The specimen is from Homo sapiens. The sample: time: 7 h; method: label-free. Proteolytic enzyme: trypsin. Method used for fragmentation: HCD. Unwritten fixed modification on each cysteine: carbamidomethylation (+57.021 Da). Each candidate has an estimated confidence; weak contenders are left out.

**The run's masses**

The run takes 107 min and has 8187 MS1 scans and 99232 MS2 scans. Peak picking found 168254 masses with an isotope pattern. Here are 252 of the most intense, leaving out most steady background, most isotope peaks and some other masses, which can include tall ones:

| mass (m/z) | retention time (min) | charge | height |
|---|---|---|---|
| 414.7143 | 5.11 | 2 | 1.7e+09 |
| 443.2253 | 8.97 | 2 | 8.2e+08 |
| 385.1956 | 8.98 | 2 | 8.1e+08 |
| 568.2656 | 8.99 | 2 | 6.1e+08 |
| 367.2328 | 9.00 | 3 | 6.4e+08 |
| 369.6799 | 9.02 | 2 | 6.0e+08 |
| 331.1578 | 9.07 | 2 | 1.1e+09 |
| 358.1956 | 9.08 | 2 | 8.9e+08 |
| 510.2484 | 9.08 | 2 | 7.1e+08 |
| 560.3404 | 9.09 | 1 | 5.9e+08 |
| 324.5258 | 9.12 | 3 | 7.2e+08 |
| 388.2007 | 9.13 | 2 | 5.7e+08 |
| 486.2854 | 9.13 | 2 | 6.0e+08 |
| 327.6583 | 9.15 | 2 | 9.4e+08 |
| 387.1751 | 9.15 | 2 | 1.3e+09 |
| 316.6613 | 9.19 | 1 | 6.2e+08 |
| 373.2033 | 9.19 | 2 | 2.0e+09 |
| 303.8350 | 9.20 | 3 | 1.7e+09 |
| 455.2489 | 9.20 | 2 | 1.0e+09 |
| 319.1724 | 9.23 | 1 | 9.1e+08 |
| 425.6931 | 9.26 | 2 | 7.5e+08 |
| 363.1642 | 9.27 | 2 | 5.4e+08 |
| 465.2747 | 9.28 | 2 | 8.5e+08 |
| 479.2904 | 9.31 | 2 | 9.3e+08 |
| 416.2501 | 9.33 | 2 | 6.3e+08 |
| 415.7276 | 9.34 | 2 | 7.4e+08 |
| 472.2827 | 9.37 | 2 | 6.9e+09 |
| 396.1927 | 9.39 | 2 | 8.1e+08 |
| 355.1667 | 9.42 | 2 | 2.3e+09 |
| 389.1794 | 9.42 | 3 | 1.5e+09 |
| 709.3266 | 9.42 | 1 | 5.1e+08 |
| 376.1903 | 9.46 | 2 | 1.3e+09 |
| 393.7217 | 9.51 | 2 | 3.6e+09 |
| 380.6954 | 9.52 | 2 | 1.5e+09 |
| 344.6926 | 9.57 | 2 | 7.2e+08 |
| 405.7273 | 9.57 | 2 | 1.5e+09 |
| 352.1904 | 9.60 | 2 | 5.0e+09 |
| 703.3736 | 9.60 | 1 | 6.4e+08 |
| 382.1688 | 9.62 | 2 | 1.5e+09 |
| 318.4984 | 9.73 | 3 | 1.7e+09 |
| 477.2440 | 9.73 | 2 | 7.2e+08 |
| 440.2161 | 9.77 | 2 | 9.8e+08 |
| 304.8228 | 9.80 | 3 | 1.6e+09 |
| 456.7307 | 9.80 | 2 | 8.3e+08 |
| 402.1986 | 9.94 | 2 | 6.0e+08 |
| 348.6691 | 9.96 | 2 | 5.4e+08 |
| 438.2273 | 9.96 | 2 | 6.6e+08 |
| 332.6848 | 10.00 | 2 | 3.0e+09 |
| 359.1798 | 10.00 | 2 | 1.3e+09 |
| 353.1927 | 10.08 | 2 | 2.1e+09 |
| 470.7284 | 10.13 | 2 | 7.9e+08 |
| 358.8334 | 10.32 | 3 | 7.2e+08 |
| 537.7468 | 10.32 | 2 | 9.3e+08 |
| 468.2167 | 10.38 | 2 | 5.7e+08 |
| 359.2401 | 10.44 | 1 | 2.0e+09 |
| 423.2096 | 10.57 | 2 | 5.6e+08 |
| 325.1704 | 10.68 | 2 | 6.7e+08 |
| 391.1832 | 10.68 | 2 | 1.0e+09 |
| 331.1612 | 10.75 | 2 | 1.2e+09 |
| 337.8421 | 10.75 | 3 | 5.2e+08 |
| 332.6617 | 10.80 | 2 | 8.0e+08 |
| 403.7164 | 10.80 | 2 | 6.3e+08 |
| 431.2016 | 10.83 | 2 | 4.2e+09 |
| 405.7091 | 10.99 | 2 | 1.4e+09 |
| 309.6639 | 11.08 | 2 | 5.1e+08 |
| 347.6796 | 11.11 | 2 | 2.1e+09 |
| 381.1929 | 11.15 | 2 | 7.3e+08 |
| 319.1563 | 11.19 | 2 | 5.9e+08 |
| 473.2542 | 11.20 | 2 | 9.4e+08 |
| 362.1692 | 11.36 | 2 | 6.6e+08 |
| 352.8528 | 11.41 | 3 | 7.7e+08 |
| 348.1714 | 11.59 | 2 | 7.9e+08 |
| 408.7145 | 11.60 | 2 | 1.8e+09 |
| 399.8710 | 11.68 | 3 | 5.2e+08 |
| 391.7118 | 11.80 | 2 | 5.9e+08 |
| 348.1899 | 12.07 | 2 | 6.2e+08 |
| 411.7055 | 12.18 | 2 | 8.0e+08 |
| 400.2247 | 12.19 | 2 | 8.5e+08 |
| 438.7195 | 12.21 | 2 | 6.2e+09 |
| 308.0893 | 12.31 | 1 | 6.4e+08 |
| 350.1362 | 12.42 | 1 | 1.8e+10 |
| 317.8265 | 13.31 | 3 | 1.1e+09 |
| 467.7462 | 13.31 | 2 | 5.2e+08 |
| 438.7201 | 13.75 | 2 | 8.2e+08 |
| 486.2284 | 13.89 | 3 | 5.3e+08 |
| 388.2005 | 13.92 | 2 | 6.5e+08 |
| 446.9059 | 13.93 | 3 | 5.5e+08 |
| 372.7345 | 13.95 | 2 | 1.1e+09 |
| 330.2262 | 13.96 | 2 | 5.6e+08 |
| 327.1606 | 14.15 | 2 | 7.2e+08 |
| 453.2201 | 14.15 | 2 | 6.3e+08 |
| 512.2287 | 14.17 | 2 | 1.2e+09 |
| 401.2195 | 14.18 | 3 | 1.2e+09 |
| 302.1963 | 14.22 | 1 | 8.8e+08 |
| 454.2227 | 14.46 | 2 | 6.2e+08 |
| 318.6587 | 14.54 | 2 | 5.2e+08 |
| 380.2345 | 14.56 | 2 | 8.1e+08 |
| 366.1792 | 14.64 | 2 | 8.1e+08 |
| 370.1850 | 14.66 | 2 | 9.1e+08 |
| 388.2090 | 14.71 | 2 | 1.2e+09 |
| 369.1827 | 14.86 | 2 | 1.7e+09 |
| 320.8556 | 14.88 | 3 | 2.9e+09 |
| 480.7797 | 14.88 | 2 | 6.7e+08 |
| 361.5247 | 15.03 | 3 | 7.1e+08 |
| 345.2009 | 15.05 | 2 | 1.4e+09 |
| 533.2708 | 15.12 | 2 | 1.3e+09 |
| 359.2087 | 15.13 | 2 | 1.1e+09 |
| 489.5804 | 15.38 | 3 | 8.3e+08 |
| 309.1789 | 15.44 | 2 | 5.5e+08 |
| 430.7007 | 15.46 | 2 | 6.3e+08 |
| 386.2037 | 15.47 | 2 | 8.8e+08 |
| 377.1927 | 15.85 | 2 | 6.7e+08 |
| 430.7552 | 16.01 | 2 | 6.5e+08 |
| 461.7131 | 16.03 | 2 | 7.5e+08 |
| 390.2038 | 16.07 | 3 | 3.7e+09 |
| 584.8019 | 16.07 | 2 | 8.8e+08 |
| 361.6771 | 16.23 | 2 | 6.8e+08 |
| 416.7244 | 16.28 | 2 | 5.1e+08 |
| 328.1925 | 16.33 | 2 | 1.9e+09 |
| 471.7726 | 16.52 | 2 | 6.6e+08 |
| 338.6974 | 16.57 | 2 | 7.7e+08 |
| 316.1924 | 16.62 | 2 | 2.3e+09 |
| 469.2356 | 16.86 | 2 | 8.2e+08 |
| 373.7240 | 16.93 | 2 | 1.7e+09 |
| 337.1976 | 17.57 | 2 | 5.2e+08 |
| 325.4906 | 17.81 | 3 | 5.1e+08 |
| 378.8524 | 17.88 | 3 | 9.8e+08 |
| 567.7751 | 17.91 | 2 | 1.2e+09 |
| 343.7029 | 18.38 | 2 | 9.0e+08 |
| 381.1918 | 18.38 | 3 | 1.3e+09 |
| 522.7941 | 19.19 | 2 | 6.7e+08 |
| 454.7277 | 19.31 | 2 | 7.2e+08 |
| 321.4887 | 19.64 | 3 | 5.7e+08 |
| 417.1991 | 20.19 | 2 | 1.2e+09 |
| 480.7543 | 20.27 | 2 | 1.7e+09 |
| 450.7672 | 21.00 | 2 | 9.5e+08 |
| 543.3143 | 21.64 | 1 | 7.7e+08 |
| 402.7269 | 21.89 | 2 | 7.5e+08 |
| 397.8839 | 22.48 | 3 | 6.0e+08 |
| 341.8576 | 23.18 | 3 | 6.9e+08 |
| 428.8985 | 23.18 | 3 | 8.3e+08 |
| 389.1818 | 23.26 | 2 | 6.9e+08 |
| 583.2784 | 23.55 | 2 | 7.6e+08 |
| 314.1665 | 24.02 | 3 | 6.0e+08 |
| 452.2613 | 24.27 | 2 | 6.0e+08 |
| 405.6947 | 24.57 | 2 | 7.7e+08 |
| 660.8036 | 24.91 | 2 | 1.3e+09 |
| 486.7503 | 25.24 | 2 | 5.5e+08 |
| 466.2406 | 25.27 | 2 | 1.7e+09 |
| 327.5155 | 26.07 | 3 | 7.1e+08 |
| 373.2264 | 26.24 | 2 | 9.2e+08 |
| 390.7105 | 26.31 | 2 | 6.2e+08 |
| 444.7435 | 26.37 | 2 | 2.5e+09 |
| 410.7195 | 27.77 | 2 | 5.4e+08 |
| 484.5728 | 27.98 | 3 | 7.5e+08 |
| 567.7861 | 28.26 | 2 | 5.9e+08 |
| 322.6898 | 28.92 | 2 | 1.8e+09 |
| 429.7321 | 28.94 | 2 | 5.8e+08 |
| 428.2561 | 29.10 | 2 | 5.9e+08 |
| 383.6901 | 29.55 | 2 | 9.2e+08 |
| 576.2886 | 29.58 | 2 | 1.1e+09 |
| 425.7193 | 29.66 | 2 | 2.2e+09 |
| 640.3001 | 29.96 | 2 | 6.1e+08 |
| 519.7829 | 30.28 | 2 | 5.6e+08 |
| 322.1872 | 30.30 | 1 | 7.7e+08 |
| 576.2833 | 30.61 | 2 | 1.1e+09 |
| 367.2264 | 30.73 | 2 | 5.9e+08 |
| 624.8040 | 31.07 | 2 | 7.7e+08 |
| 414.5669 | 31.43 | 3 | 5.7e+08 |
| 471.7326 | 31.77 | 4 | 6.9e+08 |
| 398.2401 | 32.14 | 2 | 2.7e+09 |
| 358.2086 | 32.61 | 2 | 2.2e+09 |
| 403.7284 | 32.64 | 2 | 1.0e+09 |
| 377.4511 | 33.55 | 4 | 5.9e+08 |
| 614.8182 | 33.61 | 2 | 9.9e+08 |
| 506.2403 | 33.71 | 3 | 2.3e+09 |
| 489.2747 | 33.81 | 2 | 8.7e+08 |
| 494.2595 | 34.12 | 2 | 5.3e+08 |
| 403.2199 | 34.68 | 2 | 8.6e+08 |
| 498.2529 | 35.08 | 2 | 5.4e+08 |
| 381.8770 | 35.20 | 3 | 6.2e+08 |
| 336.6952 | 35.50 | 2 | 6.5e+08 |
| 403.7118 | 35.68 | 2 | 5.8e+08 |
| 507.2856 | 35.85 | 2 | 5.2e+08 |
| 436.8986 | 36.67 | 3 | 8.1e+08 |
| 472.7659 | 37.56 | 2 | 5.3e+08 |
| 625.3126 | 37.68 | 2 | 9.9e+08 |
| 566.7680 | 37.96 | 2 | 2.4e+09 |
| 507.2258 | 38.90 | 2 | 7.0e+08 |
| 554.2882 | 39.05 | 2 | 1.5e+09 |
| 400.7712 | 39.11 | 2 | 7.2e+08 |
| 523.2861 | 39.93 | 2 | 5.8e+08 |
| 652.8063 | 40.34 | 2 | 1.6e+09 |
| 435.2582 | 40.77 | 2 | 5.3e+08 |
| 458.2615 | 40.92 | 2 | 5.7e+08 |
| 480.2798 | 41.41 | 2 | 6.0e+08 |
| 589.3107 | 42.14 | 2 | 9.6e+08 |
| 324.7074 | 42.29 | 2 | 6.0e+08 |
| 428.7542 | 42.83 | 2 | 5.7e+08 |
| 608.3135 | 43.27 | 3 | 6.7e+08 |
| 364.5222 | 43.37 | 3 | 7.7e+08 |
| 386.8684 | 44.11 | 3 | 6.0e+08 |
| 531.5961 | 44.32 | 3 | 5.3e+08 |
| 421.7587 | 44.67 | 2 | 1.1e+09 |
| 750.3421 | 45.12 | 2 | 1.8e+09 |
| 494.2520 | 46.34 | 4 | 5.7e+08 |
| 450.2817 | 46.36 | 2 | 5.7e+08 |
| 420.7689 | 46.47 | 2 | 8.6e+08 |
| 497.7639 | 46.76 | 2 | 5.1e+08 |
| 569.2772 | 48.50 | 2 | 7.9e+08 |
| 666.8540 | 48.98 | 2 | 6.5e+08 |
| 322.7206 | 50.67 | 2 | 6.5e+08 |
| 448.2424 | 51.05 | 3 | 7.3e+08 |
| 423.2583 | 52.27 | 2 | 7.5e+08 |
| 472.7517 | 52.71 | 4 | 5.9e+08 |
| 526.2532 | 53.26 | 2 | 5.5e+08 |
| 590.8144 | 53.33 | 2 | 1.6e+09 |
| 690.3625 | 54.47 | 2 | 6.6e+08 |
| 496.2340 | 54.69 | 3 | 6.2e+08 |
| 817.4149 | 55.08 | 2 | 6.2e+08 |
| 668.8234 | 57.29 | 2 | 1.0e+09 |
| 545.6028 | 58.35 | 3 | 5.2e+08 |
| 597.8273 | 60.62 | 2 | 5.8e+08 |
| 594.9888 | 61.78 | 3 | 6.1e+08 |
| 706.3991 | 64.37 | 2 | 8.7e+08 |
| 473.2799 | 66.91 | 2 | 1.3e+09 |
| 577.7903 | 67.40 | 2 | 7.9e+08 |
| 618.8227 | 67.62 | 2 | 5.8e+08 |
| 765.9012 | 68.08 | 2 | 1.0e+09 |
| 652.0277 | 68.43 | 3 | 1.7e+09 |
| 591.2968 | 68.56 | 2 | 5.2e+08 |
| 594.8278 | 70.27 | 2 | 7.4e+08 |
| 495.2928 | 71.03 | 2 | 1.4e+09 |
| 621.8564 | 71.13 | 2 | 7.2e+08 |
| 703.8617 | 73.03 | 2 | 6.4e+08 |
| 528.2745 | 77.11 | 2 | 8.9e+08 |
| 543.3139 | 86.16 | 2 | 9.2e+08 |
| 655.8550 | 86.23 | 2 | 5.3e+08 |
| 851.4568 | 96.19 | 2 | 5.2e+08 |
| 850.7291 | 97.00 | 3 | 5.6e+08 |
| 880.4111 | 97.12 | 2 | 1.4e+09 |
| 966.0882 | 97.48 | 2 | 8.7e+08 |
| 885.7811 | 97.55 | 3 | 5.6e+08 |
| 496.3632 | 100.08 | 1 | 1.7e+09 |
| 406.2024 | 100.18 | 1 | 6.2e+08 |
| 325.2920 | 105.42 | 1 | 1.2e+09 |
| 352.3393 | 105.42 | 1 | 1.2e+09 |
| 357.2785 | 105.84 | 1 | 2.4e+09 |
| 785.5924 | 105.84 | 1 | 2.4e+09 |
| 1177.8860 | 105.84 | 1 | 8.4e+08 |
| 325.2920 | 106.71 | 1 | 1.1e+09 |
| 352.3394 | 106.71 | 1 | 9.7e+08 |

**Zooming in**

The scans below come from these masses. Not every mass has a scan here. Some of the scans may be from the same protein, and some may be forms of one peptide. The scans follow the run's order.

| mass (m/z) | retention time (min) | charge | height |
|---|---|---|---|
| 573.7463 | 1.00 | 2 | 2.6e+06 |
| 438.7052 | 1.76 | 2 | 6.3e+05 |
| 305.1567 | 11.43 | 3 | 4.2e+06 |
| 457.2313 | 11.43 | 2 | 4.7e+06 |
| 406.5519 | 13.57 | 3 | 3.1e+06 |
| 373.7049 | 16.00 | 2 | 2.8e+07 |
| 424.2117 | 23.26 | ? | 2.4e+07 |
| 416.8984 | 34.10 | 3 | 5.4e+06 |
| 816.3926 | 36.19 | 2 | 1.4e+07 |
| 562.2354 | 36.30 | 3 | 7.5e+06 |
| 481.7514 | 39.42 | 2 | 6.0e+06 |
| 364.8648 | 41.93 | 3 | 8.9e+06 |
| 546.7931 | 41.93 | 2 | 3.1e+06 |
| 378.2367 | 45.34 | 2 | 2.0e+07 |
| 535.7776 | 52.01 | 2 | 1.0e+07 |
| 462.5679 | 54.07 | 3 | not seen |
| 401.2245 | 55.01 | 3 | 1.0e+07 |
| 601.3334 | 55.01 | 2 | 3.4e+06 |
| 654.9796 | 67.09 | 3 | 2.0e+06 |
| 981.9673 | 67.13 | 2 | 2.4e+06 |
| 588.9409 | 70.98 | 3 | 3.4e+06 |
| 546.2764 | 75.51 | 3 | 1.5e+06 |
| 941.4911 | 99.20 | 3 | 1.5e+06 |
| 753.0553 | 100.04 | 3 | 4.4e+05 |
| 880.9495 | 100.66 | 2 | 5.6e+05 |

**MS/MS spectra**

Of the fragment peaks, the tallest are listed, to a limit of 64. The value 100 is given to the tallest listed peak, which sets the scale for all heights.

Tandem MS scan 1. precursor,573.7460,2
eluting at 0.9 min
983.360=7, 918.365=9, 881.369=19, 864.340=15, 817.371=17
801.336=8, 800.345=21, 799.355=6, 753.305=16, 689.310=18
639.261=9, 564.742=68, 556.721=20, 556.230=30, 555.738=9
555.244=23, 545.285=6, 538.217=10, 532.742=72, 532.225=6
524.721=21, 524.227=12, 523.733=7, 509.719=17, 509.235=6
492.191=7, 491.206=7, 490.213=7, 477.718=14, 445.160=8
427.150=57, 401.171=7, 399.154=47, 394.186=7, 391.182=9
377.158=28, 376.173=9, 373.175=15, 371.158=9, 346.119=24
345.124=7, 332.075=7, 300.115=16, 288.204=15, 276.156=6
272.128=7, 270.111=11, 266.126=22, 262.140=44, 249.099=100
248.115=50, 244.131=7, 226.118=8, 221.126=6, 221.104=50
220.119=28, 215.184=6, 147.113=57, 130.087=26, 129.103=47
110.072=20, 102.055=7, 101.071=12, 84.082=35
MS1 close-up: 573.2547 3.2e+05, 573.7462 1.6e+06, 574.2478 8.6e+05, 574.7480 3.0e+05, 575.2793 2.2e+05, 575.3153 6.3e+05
Putative IDs:
1) QHQNTM[Oxidation]EDK | secure, 99%
From: DNA-dependent protein kinase catalytic subunit (PRKDC, P78527)
Annotated peaks: 147.113 = y1 +K, 262.140 = y2 +D, 391.182 = y3 +E, 538.217 = y4 +M[Oxidation], 639.261 = y5 +T, 753.305 = y6 +N, 377.158 = y6^2+, 881.369 = y7 +Q, 509.719 = y8^2+ +H, 266.126 = b2 +QH, 394.186 = b3 +Q, 129.103 = y1-H2O, 130.087 = y1-NH3, 244.131 = y2-H2O, 373.175 = y3-H2O, 689.310 = y6-CH4SO, 817.371 = y7-CH4SO, 864.340 = y7-NH3, 477.718 = y8-CH4SO^2+, 248.115 = b2-H2O, 249.099 = b2-NH3, 376.173 = b3-H2O, 490.213 = b4-H2O, 491.206 = b4-NH3, 983.360 = b8-NH3, 101.071 = a1, 564.742 = parent-H2O^2+, 84.082 = K-NH3 immonium, 102.055 = E immonium, 110.072 = H immonium

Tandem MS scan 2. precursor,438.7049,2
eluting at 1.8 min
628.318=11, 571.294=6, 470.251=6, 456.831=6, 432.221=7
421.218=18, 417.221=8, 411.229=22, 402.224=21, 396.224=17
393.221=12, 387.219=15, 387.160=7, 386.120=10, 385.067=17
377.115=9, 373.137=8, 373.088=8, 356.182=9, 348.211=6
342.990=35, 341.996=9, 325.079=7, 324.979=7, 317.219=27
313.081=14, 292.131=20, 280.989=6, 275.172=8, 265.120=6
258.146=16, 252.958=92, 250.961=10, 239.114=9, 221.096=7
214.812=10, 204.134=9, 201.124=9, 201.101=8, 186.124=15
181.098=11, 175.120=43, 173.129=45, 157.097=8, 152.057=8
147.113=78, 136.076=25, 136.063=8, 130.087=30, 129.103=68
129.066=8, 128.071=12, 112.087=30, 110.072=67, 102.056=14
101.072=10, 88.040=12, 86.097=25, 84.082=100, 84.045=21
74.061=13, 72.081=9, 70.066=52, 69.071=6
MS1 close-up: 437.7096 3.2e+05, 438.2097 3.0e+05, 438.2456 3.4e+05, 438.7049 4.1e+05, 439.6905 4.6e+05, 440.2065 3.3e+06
Putative IDs:
1) M[Oxidation]TGTGTHR | probable, 90%
From: Probable RNA-binding protein 19 (RBM19, Q9Y4C8)
Annotated peaks: 175.120 = y1 +R, 470.251 = y4 +GTH, 571.294 = y5 +T, 628.318 = y6 +G, 356.182 = y7-H2O^2+, 221.096 = a2, 74.061 = T immonium, 110.072 = H immonium, 112.087 = R-NH3 immonium

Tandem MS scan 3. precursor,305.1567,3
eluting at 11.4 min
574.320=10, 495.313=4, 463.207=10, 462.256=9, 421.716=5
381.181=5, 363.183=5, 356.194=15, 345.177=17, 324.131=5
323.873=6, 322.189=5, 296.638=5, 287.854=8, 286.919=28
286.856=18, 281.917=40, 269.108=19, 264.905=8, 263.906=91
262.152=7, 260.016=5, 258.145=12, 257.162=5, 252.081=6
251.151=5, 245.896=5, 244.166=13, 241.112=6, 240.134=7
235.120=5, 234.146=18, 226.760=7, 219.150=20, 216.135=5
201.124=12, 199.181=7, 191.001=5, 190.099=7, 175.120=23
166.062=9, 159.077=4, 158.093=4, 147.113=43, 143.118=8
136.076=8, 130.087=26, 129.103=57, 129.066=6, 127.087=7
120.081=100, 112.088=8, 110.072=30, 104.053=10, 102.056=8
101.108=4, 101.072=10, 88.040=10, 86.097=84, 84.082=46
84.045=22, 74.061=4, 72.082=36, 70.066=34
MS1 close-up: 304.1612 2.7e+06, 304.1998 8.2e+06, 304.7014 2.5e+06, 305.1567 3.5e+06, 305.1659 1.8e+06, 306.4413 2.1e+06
Putative IDs:
1) AMHGELQK | secure, 99%
From: DNA-dependent protein kinase catalytic subunit (PRKDC, P78527)
Annotated peaks: 147.113 = y1 +K, 74.061 = y1^2+, 574.320 = y5, 356.194 = y6^2+ +H, 421.716 = y7^2+ +M, 129.103 = y1-H2O, 130.087 = y1-NH3, 257.162 = y2-H2O, 258.145 = y2-NH3, 324.131 = HGE internal, 84.045 = E-H2O immonium, 84.082 = K-NH3 immonium, 86.097 = L/I immonium, 101.072 = Q immonium, 101.108 = K immonium, 102.056 = E immonium, 104.053 = M immonium, 110.072 = H immonium

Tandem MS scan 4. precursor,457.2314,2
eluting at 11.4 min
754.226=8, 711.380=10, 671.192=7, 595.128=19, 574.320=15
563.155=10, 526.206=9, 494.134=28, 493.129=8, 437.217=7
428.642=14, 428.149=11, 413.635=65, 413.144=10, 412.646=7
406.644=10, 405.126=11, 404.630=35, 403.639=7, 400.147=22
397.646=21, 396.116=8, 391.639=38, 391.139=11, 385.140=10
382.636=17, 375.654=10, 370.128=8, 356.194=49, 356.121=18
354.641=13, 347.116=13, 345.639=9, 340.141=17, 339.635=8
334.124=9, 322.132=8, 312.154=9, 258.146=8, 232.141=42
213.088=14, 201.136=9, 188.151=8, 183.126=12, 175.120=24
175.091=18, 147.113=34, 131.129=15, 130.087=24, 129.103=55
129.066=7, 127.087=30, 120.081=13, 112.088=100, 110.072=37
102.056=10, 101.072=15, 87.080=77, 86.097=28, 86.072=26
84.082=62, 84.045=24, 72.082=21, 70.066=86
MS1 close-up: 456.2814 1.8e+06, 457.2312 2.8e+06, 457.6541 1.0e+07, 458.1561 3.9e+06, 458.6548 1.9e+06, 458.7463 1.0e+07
Same neutral mass as scan 3, in a different charge state and at about the same time. Shared peaks include scan 3's y1, y5 and y6^2+.
Putative IDs:
1) AMHGELQK | secure, 98%
From: DNA-dependent protein kinase catalytic subunit (PRKDC, P78527)
Annotated peaks: 147.113 = y1 +K, 574.320 = y5, 711.380 = y6 +H, 356.194 = y6^2+, 340.141 = b3 +AMH, 526.206 = b5 +GE, 129.103 = y1-H2O, 130.087 = y1-NH3, 258.146 = y2-NH3, 322.132 = b3-H2O, 175.091 = a2, 84.045 = E-H2O immonium, 84.082 = K-NH3 immonium, 86.097 = L/I immonium, 101.072 = Q immonium, 102.056 = E immonium, 110.072 = H immonium

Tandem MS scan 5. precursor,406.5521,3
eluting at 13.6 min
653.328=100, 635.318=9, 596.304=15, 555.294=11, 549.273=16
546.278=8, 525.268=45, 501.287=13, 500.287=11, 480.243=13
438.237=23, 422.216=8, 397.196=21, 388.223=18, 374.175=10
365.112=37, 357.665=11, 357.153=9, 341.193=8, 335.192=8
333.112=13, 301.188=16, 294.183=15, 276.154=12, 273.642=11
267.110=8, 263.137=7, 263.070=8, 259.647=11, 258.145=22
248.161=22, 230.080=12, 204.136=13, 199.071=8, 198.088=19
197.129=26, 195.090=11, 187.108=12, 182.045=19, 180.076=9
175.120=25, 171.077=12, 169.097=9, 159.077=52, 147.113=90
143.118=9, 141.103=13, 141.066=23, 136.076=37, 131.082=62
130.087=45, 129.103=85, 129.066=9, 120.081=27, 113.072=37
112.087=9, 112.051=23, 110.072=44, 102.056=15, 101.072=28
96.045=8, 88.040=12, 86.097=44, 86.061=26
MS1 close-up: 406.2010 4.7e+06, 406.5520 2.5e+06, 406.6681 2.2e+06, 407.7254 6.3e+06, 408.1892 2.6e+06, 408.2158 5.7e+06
Putative IDs:
1) QLQGHVVDGHK | probable, 90%
From: Probable RNA-binding protein 19 (RBM19, Q9Y4C8)
Annotated peaks: 147.113 = y1 +K, 341.193 = y3 +GH, 555.294 = y5 +VD, 129.103 = y1-H2O, 130.087 = y1-NH3, 480.243 = y9-NH3^2+, 546.278 = b5-H2O, 273.642 = b5-H2O^2+, 101.072 = a1, 422.216 = QGHV internal, 86.097 = L/I immonium, 88.040 = D immonium, 110.072 = H immonium

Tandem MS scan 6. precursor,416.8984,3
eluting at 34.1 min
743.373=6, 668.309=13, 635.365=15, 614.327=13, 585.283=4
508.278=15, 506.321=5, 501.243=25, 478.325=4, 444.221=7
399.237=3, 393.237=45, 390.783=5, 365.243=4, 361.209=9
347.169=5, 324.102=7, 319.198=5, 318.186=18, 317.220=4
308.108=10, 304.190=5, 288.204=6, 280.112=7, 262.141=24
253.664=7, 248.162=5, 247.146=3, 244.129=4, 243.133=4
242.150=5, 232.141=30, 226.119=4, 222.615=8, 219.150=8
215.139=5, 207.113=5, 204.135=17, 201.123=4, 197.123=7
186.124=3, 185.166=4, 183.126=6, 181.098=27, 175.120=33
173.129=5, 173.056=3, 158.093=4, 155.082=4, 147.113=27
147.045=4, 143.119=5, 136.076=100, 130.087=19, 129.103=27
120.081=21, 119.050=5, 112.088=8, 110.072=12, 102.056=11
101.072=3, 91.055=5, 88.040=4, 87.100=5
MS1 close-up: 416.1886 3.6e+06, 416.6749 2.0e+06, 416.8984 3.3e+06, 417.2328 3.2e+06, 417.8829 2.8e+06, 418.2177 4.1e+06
Putative IDs:
1) RVHIEIGPDGR | secure, 99%
From: Heterogeneous nuclear ribonucleoprotein H (HNRNPH1, P31943) (or a close relative)
Annotated peaks: 175.120 = y1 +R, 232.141 = y2 +G, 347.169 = y3 +D, 444.221 = y4 +P, 222.615 = y4^2+, 501.243 = y5 +G, 614.327 = y6 +I, 743.373 = y7 +E, 393.237 = b3 +RVH, 197.123 = b3^2+, 506.321 = b4 +I, 253.664 = b4^2+, 635.365 = b5 +E, 318.186 = b5^2+, 158.093 = y1-NH3, 365.243 = a3, 478.325 = a4, 88.040 = D immonium, 102.056 = E immonium, 110.072 = H immonium, 112.088 = R-NH3 immonium

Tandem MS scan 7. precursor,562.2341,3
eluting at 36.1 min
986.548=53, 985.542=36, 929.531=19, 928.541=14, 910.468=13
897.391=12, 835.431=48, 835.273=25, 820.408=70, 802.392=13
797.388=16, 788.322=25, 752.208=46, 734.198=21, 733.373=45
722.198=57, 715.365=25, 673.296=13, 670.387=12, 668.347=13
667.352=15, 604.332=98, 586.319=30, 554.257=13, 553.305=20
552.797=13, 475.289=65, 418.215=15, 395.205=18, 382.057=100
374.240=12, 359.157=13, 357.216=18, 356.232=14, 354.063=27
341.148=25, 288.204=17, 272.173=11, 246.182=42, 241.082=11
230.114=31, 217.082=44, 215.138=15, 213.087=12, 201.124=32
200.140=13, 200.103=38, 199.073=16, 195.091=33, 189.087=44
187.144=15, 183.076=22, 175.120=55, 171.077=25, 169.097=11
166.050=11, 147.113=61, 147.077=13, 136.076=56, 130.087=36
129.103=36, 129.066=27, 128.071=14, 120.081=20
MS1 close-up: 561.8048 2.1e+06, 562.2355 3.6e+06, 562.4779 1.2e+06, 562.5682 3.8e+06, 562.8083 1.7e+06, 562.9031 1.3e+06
Putative IDs:
1) AQEPESGLSEETQVK plus an iron(III) ion in place of three protons (+52.911 Da), site not determined | probable, 90%
From: DNA-dependent protein kinase catalytic subunit (PRKDC, P78527)
Annotated peaks: 147.113 = y1 +K, 246.182 = y2 +V, 374.240 = y3 +Q, 475.289 = y4 +T, 604.332 = y5 +E, 733.373 = y6 +E, 820.408 = y7 +S, 200.103 = b2 +AQ, 382.057 = b3 +E[Cation:Fe], 752.208 = b7, 129.103 = y1-H2O, 130.087 = y1-NH3, 356.232 = y3-H2O, 357.216 = y3-NH3, 586.319 = y5-H2O, 715.365 = y6-H2O, 802.392 = y7-H2O, 183.076 = b2-NH3, 734.198 = b7-H2O, 354.063 = a3, 189.087 = ES-CO internal, 199.073 = ES-H2O internal, 201.124 = LS internal, 217.082 = ES internal, 230.114 = TQ internal, 341.148 = ETQ-H2O internal, 359.157 = ETQ internal

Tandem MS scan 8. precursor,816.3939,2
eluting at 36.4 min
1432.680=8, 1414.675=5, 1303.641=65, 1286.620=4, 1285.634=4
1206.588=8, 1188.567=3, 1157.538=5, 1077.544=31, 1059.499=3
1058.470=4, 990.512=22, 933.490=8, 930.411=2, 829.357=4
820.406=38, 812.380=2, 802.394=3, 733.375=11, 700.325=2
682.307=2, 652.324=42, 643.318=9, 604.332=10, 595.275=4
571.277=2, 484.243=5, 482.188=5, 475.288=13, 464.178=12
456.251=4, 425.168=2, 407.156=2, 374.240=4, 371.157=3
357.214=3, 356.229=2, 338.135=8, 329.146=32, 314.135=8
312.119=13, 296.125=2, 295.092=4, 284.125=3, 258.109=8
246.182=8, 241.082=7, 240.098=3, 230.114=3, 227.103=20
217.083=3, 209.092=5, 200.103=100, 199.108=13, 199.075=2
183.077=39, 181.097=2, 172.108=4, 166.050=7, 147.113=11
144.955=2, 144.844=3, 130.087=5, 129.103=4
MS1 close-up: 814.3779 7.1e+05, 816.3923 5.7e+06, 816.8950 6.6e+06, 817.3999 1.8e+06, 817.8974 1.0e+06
Against scan 7, the neutral mass is about 52.91 Da lighter. Recurring here: scan 7's b2, y1, y2, y3, y4, y5, y6 and y7. Shifted by that mass: scan 7's b3 to 329.146.
Putative IDs:
1) AQEPESGLSEETQVK | secure, 99%
From: DNA-dependent protein kinase catalytic subunit (PRKDC, P78527)
Annotated peaks: 147.113 = y1 +K, 246.182 = y2 +V, 374.240 = y3 +Q, 475.288 = y4 +T, 604.332 = y5 +E, 733.375 = y6 +E, 820.406 = y7 +S, 933.490 = y8 +L, 990.512 = y9 +G, 1077.544 = y10 +S, 1206.588 = y11 +E, 1303.641 = y12 +P, 652.324 = y12^2+, 1432.680 = y13 +E, 200.103 = b2 +AQ, 329.146 = b3 +E, 812.380 = b8, 129.103 = y1-H2O, 130.087 = y1-NH3, 356.229 = y3-H2O, 357.214 = y3-NH3, 802.394 = y7-H2O, 1188.567 = y11-H2O, 1285.634 = y12-H2O, 1286.620 = y12-NH3, 643.318 = y12-H2O^2+, 1414.675 = y13-H2O, 183.077 = b2-NH3, 312.119 = b3-NH3, 172.108 = a2, 199.108 = EP-CO internal, 209.092 = EP-H2O internal, 217.083 = ES internal, 227.103 = EP internal, 230.114 = TQ internal, 240.098 = QE-H2O internal, 258.109 = QE internal, 296.125 = PES-H2O internal, 314.135 = PES internal, 371.157 = PESG internal, 484.243 = PESGL internal, 571.277 = PESGLS internal

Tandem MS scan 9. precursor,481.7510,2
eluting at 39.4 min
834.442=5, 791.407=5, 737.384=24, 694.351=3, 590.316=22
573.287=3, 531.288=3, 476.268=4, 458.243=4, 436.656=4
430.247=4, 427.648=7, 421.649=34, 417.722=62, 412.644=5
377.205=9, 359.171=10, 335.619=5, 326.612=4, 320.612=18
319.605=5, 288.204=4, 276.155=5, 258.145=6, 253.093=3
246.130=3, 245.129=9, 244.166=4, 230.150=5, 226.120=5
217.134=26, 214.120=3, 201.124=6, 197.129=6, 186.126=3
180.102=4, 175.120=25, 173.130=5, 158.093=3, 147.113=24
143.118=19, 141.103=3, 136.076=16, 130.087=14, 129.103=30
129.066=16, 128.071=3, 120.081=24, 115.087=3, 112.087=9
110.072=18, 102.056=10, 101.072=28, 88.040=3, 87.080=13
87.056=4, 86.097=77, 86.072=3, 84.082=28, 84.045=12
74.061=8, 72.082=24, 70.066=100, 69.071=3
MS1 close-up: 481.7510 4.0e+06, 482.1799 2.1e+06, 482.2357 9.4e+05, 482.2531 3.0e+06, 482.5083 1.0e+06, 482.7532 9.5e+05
Putative IDs:
1) GAPFNVTEK | secure, 99%
From: Probable RNA-binding protein 19 (RBM19, Q9Y4C8)
Annotated peaks: 147.113 = y1 +K, 276.155 = y2 +E, 377.205 = y3 +T, 476.268 = y4 +V, 590.316 = y5 +N, 737.384 = y6 +F, 834.442 = y7 +P, 417.722 = y7^2+, 129.066 = b2 +GA, 226.120 = b3 +P, 129.103 = y1-H2O, 130.087 = y1-NH3, 258.145 = y2-H2O, 573.287 = y5-NH3, 101.072 = a2, 173.130 = VT-CO internal, 186.126 = NV-CO internal, 201.124 = VT internal, 214.120 = NV internal, 217.134 = PF-CO internal, 245.129 = PF internal, 359.171 = PFN internal, 458.243 = PFNV internal, 70.066 = P immonium, 72.082 = V immonium, 74.061 = T immonium, 84.045 = E-H2O immonium, 84.082 = K-NH3 immonium, 87.056 = N immonium, 102.056 = E immonium, 120.081 = F immonium

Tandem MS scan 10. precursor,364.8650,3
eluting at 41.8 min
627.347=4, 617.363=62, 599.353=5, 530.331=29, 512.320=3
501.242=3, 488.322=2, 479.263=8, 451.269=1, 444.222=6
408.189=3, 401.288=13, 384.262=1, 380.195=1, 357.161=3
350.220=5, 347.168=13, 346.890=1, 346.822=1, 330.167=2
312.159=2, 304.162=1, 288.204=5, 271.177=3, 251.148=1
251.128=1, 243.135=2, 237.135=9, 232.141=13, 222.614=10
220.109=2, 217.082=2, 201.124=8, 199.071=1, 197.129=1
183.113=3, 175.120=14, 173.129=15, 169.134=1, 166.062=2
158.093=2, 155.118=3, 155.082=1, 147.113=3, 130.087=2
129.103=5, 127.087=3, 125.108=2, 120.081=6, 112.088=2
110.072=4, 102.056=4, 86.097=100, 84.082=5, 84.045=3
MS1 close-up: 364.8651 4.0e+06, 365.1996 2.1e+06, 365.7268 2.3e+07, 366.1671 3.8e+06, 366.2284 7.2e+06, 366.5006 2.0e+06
Against scan 6, the neutral mass is about 156.10 Da lighter. Shared peaks include that scan's y1, y2, y3, y4, y4^2+ and y5. Shifted by that mass: scan 6's b3 to 237.135 (b2 here), b4 to 350.220 (b3 here), b5 to 479.263 (b4 here).
Putative IDs:
1) VHIEIGPDGR | secure, 99%
From: Heterogeneous nuclear ribonucleoprotein H (HNRNPH1, P31943) (or a close relative)
Annotated peaks: 175.120 = y1 +R, 232.141 = y2 +G, 347.168 = y3 +D, 444.222 = y4 +P, 222.614 = y4^2+, 501.242 = y5 +G, 251.128 = y5^2+, 237.135 = b2 +VH, 350.220 = b3 +I, 479.263 = b4 +E, 158.093 = y1-NH3, 451.269 = a4, 127.087 = GP-CO internal, 155.082 = GP internal, 243.135 = IE internal, 380.195 = HIE internal, 84.045 = E-H2O immonium, 86.097 = L/I immonium, 102.056 = E immonium, 110.072 = H immonium, 112.088 = R-NH3 immonium

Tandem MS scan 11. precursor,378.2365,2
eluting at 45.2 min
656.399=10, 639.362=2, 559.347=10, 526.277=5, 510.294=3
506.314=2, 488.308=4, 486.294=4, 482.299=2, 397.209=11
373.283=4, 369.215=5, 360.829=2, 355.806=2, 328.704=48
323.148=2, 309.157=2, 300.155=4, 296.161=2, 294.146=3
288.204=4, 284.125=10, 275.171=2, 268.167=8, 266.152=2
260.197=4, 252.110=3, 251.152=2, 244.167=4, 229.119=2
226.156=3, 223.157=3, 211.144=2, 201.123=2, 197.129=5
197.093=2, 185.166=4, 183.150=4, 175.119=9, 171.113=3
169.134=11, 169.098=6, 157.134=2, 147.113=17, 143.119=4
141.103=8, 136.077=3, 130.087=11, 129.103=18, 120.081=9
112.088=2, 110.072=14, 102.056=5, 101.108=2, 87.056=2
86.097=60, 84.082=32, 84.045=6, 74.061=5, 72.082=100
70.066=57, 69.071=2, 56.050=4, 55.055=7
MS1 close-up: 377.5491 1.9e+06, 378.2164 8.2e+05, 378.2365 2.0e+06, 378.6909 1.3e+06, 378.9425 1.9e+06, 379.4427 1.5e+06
Putative IDs:
1) VPADLLK | secure, 99%
From: DNA-dependent protein kinase catalytic subunit (PRKDC, P78527) (or a close relative)
Annotated peaks: 147.113 = y1 +K, 260.197 = y2 +L, 373.283 = y3 +L, 488.308 = y4 +D, 559.347 = y5 +A, 656.399 = y6 +P, 328.704 = y6^2+, 197.129 = b2 +VP, 268.167 = b3 +A, 129.103 = y1-H2O, 130.087 = y1-NH3, 169.134 = a2, 141.103 = PA-CO internal, 169.098 = PA internal, 201.123 = DL-CO internal, 229.119 = DL internal, 284.125 = PAD internal, 300.155 = ADL internal, 397.209 = PADL internal, 510.294 = PADLL internal, 70.066 = P immonium, 72.082 = V immonium, 84.082 = K-NH3 immonium, 86.097 = L/I immonium, 101.108 = K immonium

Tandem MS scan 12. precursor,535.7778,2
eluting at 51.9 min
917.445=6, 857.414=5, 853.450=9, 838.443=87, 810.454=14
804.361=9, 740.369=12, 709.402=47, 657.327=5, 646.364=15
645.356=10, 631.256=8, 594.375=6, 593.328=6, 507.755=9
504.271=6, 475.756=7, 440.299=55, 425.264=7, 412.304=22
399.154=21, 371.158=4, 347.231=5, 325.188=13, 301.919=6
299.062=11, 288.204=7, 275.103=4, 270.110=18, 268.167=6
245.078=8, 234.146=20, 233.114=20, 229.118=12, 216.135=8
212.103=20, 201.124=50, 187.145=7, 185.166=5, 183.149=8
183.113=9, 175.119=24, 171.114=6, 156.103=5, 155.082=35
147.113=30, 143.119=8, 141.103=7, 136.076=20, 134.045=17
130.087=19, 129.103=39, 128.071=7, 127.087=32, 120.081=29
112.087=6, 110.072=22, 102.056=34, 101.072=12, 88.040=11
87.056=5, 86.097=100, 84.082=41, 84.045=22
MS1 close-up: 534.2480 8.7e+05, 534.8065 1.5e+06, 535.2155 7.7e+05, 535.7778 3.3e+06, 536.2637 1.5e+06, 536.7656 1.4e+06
Putative IDs:
1) RLGLPGDEVD | secure, 99%
From: DNA-dependent protein kinase catalytic subunit (PRKDC, P78527)
Annotated peaks: 134.045 = y1 +D, 233.114 = y2 +V, 631.256 = y6, 440.299 = b4, 594.375 = b6 +PG, 709.402 = b7 +D, 838.443 = b8 +E, 412.304 = a4, 810.454 = a8, 268.167 = GLP internal, 270.110 = PGD internal, 325.188 = GLPG internal, 399.154 = PGDE internal, 84.045 = E-H2O immonium, 86.097 = L/I immonium, 88.040 = D immonium, 102.056 = E immonium, 112.087 = R-NH3 immonium

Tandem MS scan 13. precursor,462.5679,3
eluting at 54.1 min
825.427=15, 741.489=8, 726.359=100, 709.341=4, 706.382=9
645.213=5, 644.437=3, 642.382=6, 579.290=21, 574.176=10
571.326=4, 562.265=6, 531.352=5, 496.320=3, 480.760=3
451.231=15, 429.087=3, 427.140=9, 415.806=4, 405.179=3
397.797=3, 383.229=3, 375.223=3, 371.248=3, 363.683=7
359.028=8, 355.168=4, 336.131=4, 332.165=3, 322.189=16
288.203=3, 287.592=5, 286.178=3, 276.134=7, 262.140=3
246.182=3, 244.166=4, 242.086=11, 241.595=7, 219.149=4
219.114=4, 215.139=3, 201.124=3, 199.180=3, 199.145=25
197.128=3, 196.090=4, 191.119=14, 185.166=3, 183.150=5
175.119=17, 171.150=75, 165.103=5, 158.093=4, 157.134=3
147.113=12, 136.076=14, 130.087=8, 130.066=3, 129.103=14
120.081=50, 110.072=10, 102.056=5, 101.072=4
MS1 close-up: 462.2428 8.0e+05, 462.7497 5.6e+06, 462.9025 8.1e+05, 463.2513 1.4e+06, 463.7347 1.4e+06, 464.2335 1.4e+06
Putative IDs:
1) HECM[Oxidation]APLTALVK | probable, 90%
From: DNA-dependent protein kinase catalytic subunit (PRKDC, P78527)
Annotated peaks: 147.113 = y1 +K, 246.182 = y2 +V, 531.352 = y5 +TAL, 644.437 = y6 +L, 741.489 = y7 +P, 371.248 = y7^2+, 427.140 = b3 +HEC, 574.176 = b4 +M[Oxidation], 287.592 = b4^2+, 645.213 = b5 +A, 129.103 = y1-H2O, 130.087 = y1-NH3, 102.056 = E immonium, 110.072 = H immonium
Another precursor seems to contribute: VVFQEFR, charge 2, m/z 462.75; its peaks: 175.119 = y1, 199.145 = b2, 322.189 = y2, 451.231 = y3, 579.290 = y4, 726.359 = y5, 825.427 = y6

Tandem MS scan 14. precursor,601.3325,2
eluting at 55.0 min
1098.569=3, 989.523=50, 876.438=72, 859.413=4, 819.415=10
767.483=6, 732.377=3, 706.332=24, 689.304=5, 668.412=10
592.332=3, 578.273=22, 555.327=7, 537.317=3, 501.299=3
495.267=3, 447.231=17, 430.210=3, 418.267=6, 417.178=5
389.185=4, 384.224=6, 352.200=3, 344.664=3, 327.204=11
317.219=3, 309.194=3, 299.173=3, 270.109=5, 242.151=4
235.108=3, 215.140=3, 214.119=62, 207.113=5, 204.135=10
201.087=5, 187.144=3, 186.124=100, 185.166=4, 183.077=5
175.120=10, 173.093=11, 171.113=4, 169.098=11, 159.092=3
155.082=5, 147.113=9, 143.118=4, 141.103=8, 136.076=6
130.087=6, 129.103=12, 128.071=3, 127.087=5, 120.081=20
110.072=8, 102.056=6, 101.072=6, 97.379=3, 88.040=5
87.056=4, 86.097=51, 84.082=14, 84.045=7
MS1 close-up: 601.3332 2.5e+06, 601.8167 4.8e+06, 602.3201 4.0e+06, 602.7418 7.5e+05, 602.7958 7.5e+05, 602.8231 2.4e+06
Putative IDs:
1) EASFVLHTIGK | secure, 99%
From: Ribosomal protein S6 kinase alpha-1 (RPS6KA1, Q15418)
Annotated peaks: 147.113 = y1 +K, 204.135 = y2 +G, 317.219 = y3 +I, 418.267 = y4 +T, 555.327 = y5 +H, 668.412 = y6 +L, 767.483 = y7 +V, 501.299 = y9^2+ +SF, 201.087 = b2 +EA, 129.103 = y1-H2O, 130.087 = y1-NH3, 186.124 = y2-H2O, 537.317 = y5-H2O, 183.077 = b2-H2O, 270.109 = b3-H2O, 417.178 = b4-H2O, 102.056 = a1, 173.093 = a2, 592.332 = parent-H2O^2+, 352.200 = LHT internal, 84.045 = E-H2O immonium, 84.082 = K-NH3 immonium, 86.097 = L/I immonium, 110.072 = H immonium, 120.081 = F immonium
Another precursor seems to contribute: NVIGLQMGTNR, charge 2, m/z 601.82; its peaks: 175.120 = y1, 214.119 = b2, 327.204 = b3, 384.224 = b4, 447.231 = y4, 578.273 = y5, 706.332 = y6, 819.415 = y7, 876.438 = y8, 989.523 = y9

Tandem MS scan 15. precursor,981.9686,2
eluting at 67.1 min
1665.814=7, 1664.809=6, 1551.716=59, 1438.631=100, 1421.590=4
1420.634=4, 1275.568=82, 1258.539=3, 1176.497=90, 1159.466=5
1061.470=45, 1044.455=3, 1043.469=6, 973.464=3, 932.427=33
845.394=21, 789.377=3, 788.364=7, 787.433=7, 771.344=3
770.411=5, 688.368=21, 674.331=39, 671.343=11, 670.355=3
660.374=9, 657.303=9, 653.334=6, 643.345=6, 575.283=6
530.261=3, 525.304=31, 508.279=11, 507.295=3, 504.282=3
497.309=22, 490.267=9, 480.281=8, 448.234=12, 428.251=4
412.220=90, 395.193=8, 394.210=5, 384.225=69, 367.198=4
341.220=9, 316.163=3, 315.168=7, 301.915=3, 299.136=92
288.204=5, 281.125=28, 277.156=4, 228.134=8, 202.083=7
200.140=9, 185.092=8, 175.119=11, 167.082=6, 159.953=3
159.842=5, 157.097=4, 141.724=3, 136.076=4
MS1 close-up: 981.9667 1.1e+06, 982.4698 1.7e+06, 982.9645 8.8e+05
Putative IDs:
1) PSNILYVDESGNPECLR | secure, 99%
From: Ribosomal protein S6 kinase alpha-1 (RPS6KA1, Q15418)
Annotated peaks: 175.119 = y1 +R, 288.204 = y2 +L, 448.234 = y3 +C, 674.331 = y5 +PE, 845.394 = y7 +GN, 932.427 = y8 +S, 1061.470 = y9 +E, 1176.497 = y10 +D, 1275.568 = y11 +V, 1438.631 = y12 +Y, 1551.716 = y13 +L, 1664.809 = y14 +I, 185.092 = b2 +PS, 299.136 = b3 +N, 412.220 = b4 +I, 525.304 = b5 +L, 688.368 = b6 +Y, 787.433 = b7 +V, 657.303 = y5-NH3, 771.344 = y6-NH3, 1043.469 = y9-H2O, 1159.466 = y10-NH3, 1258.539 = y11-NH3, 167.082 = b2-H2O, 281.125 = b3-H2O, 394.210 = b4-H2O, 395.193 = b4-NH3, 507.295 = b5-H2O, 508.279 = b5-NH3, 670.355 = b6-H2O, 671.343 = b6-NH3, 770.411 = b7-NH3, 157.097 = a2, 384.225 = a4, 497.309 = a5, 660.374 = a6, 200.140 = NI-CO internal, 202.083 = SN internal, 228.134 = NI internal, 277.156 = LY internal, 315.168 = SNI internal, 341.220 = NIL internal, 428.251 = SNIL internal, 504.282 = NILY internal, 136.076 = Y immonium, 1665.814 = y14 iso1

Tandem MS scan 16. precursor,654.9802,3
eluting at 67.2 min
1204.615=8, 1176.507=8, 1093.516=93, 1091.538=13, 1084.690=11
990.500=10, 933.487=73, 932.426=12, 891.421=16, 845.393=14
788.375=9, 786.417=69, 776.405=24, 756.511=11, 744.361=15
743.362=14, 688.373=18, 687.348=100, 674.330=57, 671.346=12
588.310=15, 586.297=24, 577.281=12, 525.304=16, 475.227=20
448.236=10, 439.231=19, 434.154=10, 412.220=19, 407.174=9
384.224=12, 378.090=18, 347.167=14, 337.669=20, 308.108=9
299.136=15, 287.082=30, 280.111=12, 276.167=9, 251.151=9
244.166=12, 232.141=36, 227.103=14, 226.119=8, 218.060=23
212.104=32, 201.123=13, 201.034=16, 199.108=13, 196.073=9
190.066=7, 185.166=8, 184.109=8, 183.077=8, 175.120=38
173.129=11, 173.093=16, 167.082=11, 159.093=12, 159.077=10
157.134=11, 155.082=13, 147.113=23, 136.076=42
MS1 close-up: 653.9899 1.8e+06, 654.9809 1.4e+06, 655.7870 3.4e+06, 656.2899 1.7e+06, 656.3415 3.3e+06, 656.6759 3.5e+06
Same neutral mass as scan 15, at another charge and at about the same time. The peaks in common include that scan's b5, b6, y1, y3, y5, y7, y8 and y10.
Putative IDs:
1) PSNILYVDESGNPECLR | secure, 99%
From: Ribosomal protein S6 kinase alpha-1 (RPS6KA1, Q15418)
Annotated peaks: 175.120 = y1 +R, 448.236 = y3 +CL, 577.281 = y4 +E, 674.330 = y5 +P, 337.669 = y5^2+, 788.375 = y6 +N, 845.393 = y7 +G, 932.426 = y8 +S, 1176.507 = y10 +DE, 299.136 = b3 +PSN, 412.220 = b4 +I, 525.304 = b5 +L, 688.373 = b6 +Y, 167.082 = b2-H2O, 671.346 = b6-NH3, 384.224 = a4, 136.076 = Y immonium

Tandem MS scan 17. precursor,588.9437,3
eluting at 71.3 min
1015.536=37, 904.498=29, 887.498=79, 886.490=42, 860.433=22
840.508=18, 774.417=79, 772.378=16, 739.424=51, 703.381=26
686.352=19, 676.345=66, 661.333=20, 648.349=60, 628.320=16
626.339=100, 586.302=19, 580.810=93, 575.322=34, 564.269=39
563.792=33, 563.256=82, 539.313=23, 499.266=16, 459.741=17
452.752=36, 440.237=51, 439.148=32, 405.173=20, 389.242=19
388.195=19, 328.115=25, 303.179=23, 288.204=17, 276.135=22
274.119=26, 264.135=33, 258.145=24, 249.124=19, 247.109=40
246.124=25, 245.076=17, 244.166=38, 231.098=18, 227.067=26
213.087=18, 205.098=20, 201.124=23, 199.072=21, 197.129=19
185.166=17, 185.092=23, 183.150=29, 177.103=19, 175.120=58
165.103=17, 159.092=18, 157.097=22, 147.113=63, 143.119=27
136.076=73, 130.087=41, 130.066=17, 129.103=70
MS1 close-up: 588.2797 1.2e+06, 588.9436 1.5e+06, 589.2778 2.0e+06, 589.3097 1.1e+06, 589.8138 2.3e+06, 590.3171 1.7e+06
Putative IDs:
1) EDTEFQEFLSVHQR | secure, 99%
From: Probable RNA-binding protein 19 (RBM19, Q9Y4C8)
Annotated peaks: 175.120 = y1 +R, 303.179 = y2 +Q, 440.237 = y3 +H, 539.313 = y4 +V, 626.339 = y5 +S, 739.424 = y6 +L, 886.490 = y7 +F, 1015.536 = y8 +E, 245.076 = b2 +ED, 499.266 = y8-H2O^2+, 563.792 = y9-NH3^2+, 227.067 = b2-H2O, 328.115 = b3-H2O
Another precursor seems to contribute: QYLAQWLEK, charge 2, m/z 589.81; its peaks: 147.113 = y1, 389.242 = y3, 575.322 = y4, 703.381 = y5, 774.417 = y6, 887.498 = y7

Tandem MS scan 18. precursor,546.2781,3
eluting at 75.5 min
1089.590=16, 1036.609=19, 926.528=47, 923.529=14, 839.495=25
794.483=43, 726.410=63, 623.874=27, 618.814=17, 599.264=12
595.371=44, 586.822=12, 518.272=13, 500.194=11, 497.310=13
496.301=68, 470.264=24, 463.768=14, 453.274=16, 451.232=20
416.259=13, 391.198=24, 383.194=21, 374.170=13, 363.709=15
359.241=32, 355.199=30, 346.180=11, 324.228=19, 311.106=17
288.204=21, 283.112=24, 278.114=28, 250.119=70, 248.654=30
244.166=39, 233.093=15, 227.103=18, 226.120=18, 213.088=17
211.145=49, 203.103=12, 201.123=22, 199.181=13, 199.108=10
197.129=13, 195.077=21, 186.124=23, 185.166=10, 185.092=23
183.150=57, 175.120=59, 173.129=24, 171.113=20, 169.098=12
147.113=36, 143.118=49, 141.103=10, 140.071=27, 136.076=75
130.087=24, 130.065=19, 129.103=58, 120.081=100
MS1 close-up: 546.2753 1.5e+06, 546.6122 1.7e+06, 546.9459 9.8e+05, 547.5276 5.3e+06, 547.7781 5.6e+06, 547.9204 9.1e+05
Putative IDs:
1) ETGLM[Oxidation]YSIMVHALR | secure, 99%
From: DNA-dependent protein kinase catalytic subunit (PRKDC, P78527)
Annotated peaks: 175.120 = y1 +R, 288.204 = y2 +L, 359.241 = y3 +A, 496.301 = y4 +H, 248.654 = y4^2+, 595.371 = y5 +V, 726.410 = y6 +M, 363.709 = y6^2+, 839.495 = y7 +I, 926.528 = y8 +S, 463.768 = y8^2+, 1089.590 = y9 +Y, 618.814 = y10^2+ +M[Oxidation], 355.199 = y6-NH3^2+, 213.088 = b2-H2O, 383.194 = b4-H2O, 203.103 = a2, 136.076 = Y immonium

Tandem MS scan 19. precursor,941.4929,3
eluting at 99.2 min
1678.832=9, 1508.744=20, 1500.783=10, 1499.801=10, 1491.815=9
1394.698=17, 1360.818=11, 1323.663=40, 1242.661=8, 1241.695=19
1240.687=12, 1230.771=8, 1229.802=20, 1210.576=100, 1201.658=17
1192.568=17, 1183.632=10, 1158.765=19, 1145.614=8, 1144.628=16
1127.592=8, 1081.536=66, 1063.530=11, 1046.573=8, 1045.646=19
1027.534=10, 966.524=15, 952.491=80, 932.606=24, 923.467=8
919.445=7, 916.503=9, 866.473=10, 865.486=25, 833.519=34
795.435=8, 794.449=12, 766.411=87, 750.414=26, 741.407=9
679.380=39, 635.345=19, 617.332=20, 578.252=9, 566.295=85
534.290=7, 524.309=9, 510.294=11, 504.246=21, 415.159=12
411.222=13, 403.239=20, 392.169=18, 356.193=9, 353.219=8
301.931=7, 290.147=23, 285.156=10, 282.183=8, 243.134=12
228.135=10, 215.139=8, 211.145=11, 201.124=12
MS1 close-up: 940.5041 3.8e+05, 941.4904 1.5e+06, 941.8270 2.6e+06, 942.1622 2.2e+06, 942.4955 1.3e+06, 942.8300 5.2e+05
Putative IDs:
1) LGLSYTPLAEVGLNALEEWSIYIDR | secure, 99%
From: DNA-dependent protein kinase catalytic subunit (PRKDC, P78527)
Annotated peaks: 290.147 = y2 +DR, 566.295 = y4 +YI, 679.380 = y5 +I, 766.411 = y6 +S, 952.491 = y7 +W, 1081.536 = y8 +E, 1210.576 = y9 +E, 1323.663 = y10 +L, 1394.698 = y11 +A, 1508.744 = y12 +N, 534.290 = b5, 635.345 = b6 +T, 1144.628 = b11, 1201.658 = b12 +G, 1499.801 = b15 +LNA, 1063.530 = y8-H2O, 1192.568 = y9-H2O, 353.219 = b4-H2O, 617.332 = b6-H2O, 1183.632 = b12-H2O, 201.124 = LS internal, 211.145 = PL internal, 215.139 = LE-CO internal, 228.135 = LN internal, 243.134 = LE internal, 282.183 = PLA internal, 285.156 = GLN internal, 356.193 = GLNA internal, 411.222 = PLAE internal, 510.294 = PLAEV internal

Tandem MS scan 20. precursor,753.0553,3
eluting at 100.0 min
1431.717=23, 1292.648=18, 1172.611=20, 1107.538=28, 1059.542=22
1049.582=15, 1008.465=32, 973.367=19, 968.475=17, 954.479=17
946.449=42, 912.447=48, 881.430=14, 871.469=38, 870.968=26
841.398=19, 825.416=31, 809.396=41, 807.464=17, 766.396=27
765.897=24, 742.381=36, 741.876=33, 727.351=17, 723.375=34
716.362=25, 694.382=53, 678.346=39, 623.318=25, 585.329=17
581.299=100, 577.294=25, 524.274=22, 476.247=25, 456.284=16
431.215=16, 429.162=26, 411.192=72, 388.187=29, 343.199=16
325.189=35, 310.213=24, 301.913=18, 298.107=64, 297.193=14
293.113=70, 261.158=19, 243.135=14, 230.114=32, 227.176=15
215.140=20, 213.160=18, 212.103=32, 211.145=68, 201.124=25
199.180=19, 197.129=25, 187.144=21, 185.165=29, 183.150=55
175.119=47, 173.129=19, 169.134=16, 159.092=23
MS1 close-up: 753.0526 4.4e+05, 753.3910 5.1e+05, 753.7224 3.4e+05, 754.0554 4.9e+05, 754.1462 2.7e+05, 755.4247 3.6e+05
Putative IDs:
1) [Gln->pyro-Glu]-QLYEPLVMQLIHWFTNNK | secure, 99%
From: DNA-dependent protein kinase catalytic subunit (PRKDC, P78527)
Annotated peaks: 261.158 = y2 +NK, 476.247 = y4 +TN, 623.318 = y5 +F, 809.396 = y6 +W, 946.449 = y7 +H, 1059.542 = y8 +I, 1172.611 = y9 +L, 1431.717 = y11 +MQ, 716.362 = y11^2+, 765.897 = y12^2+ +V, 870.968 = y14^2+ +PL, 678.346 = y16^3+ +YE, 388.187 = b3 +[Gln->pyro-Glu]-QLY, 230.114 = y4-NH3^2+, 197.129 = a2, 310.213 = PLV internal, 159.092 = W immonium, 766.396 = y12^2+ iso1, 871.469 = y14^2+ iso1

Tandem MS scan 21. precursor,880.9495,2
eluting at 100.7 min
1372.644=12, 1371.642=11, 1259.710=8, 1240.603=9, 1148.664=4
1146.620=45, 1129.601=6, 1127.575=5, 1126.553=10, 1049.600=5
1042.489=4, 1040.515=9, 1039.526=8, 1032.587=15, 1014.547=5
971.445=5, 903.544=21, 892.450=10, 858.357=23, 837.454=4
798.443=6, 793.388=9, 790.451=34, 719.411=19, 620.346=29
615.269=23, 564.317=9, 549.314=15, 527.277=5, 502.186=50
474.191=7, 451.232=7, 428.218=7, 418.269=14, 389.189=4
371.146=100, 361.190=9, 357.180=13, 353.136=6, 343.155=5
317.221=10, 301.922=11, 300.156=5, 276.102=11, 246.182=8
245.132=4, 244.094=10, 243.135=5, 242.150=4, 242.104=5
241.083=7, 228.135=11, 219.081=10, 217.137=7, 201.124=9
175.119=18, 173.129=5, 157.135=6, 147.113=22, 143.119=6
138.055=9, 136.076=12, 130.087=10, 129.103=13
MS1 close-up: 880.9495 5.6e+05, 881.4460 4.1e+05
Putative IDs: unknown

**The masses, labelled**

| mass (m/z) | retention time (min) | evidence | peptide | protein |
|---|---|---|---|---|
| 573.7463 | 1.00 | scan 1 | QHQNTM[Oxidation]EDK | PRKDC |
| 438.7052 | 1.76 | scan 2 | M[Oxidation]TGTGTHR | RBM19 |
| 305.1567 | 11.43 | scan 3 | AMHGELQK | PRKDC |
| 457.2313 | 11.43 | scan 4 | AMHGELQK | PRKDC |
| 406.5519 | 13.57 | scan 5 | QLQGHVVDGHK | RBM19 |
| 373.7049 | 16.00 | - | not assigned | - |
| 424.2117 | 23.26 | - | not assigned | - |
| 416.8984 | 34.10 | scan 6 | RVHIEIGPDGR | HNRNPH1 (or a close relative) |
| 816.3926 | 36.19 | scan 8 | AQEPESGLSEETQVK | PRKDC |
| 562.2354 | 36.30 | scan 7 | AQEPESGLSEETQVK with an iron(III) ion in place of three protons (+52.911 Da); the site is not settled | PRKDC |
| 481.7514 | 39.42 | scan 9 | GAPFNVTEK | RBM19 |
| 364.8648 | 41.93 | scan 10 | VHIEIGPDGR | HNRNPH1 (or a close relative) |
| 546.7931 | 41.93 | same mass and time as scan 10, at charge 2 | VHIEIGPDGR | HNRNPH1 (or a close relative) |
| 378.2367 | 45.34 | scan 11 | VPADLLK | PRKDC (or a close relative) |
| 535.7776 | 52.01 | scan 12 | RLGLPGDEVD | PRKDC |
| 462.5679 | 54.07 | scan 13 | HECM[Oxidation]APLTALVK | PRKDC |
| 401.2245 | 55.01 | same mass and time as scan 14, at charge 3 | EASFVLHTIGK | RPS6KA1 |
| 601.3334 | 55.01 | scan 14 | EASFVLHTIGK | RPS6KA1 |
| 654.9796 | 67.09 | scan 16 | PSNILYVDESGNPECLR | RPS6KA1 |
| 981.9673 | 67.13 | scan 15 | PSNILYVDESGNPECLR | RPS6KA1 |
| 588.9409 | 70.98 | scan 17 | EDTEFQEFLSVHQR | RBM19 |
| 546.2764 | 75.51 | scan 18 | ETGLM[Oxidation]YSIMVHALR | PRKDC |
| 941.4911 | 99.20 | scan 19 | LGLSYTPLAEVGLNALEEWSIYIDR | PRKDC |
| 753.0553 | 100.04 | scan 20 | [Gln->pyro-Glu]-QLYEPLVMQLIHWFTNNK | PRKDC |
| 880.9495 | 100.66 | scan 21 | not assigned | - |

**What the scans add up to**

- Scans 1, 3, 4, 7, 8, 11, 12, 13, 18, 19 and 20: 9 peptides of DNA-dependent protein kinase catalytic subunit (PRKDC, P78527). These scans cover residues 758-782, 982-999, 2091-2102, 2351-2359, 2704-2713, 3068-3075, 3878-3884, 3976-3989 and 4091-4105 of its 4128 residues. 1 of the peptides could also come from a close relative.
- Scans 2, 5, 9 and 17: 4 peptides of Probable RNA-binding protein 19 (RBM19, Q9Y4C8). These scans cover residues 129-142, 300-308, 793-803 and 867-874 of its 960 residues.
- Scans 6 and 10: 2 peptides of Heterogeneous nuclear ribonucleoprotein H (HNRNPH1, P31943). These scans cover residues 316-326 of its 449 residues. Each could also come from a close relative.
- Scans 14, 15 and 16: 2 peptides of Ribosomal protein S6 kinase alpha-1 (RPS6KA1, Q15418). These scans cover residues 511-521 and 538-554 of its 735 residues.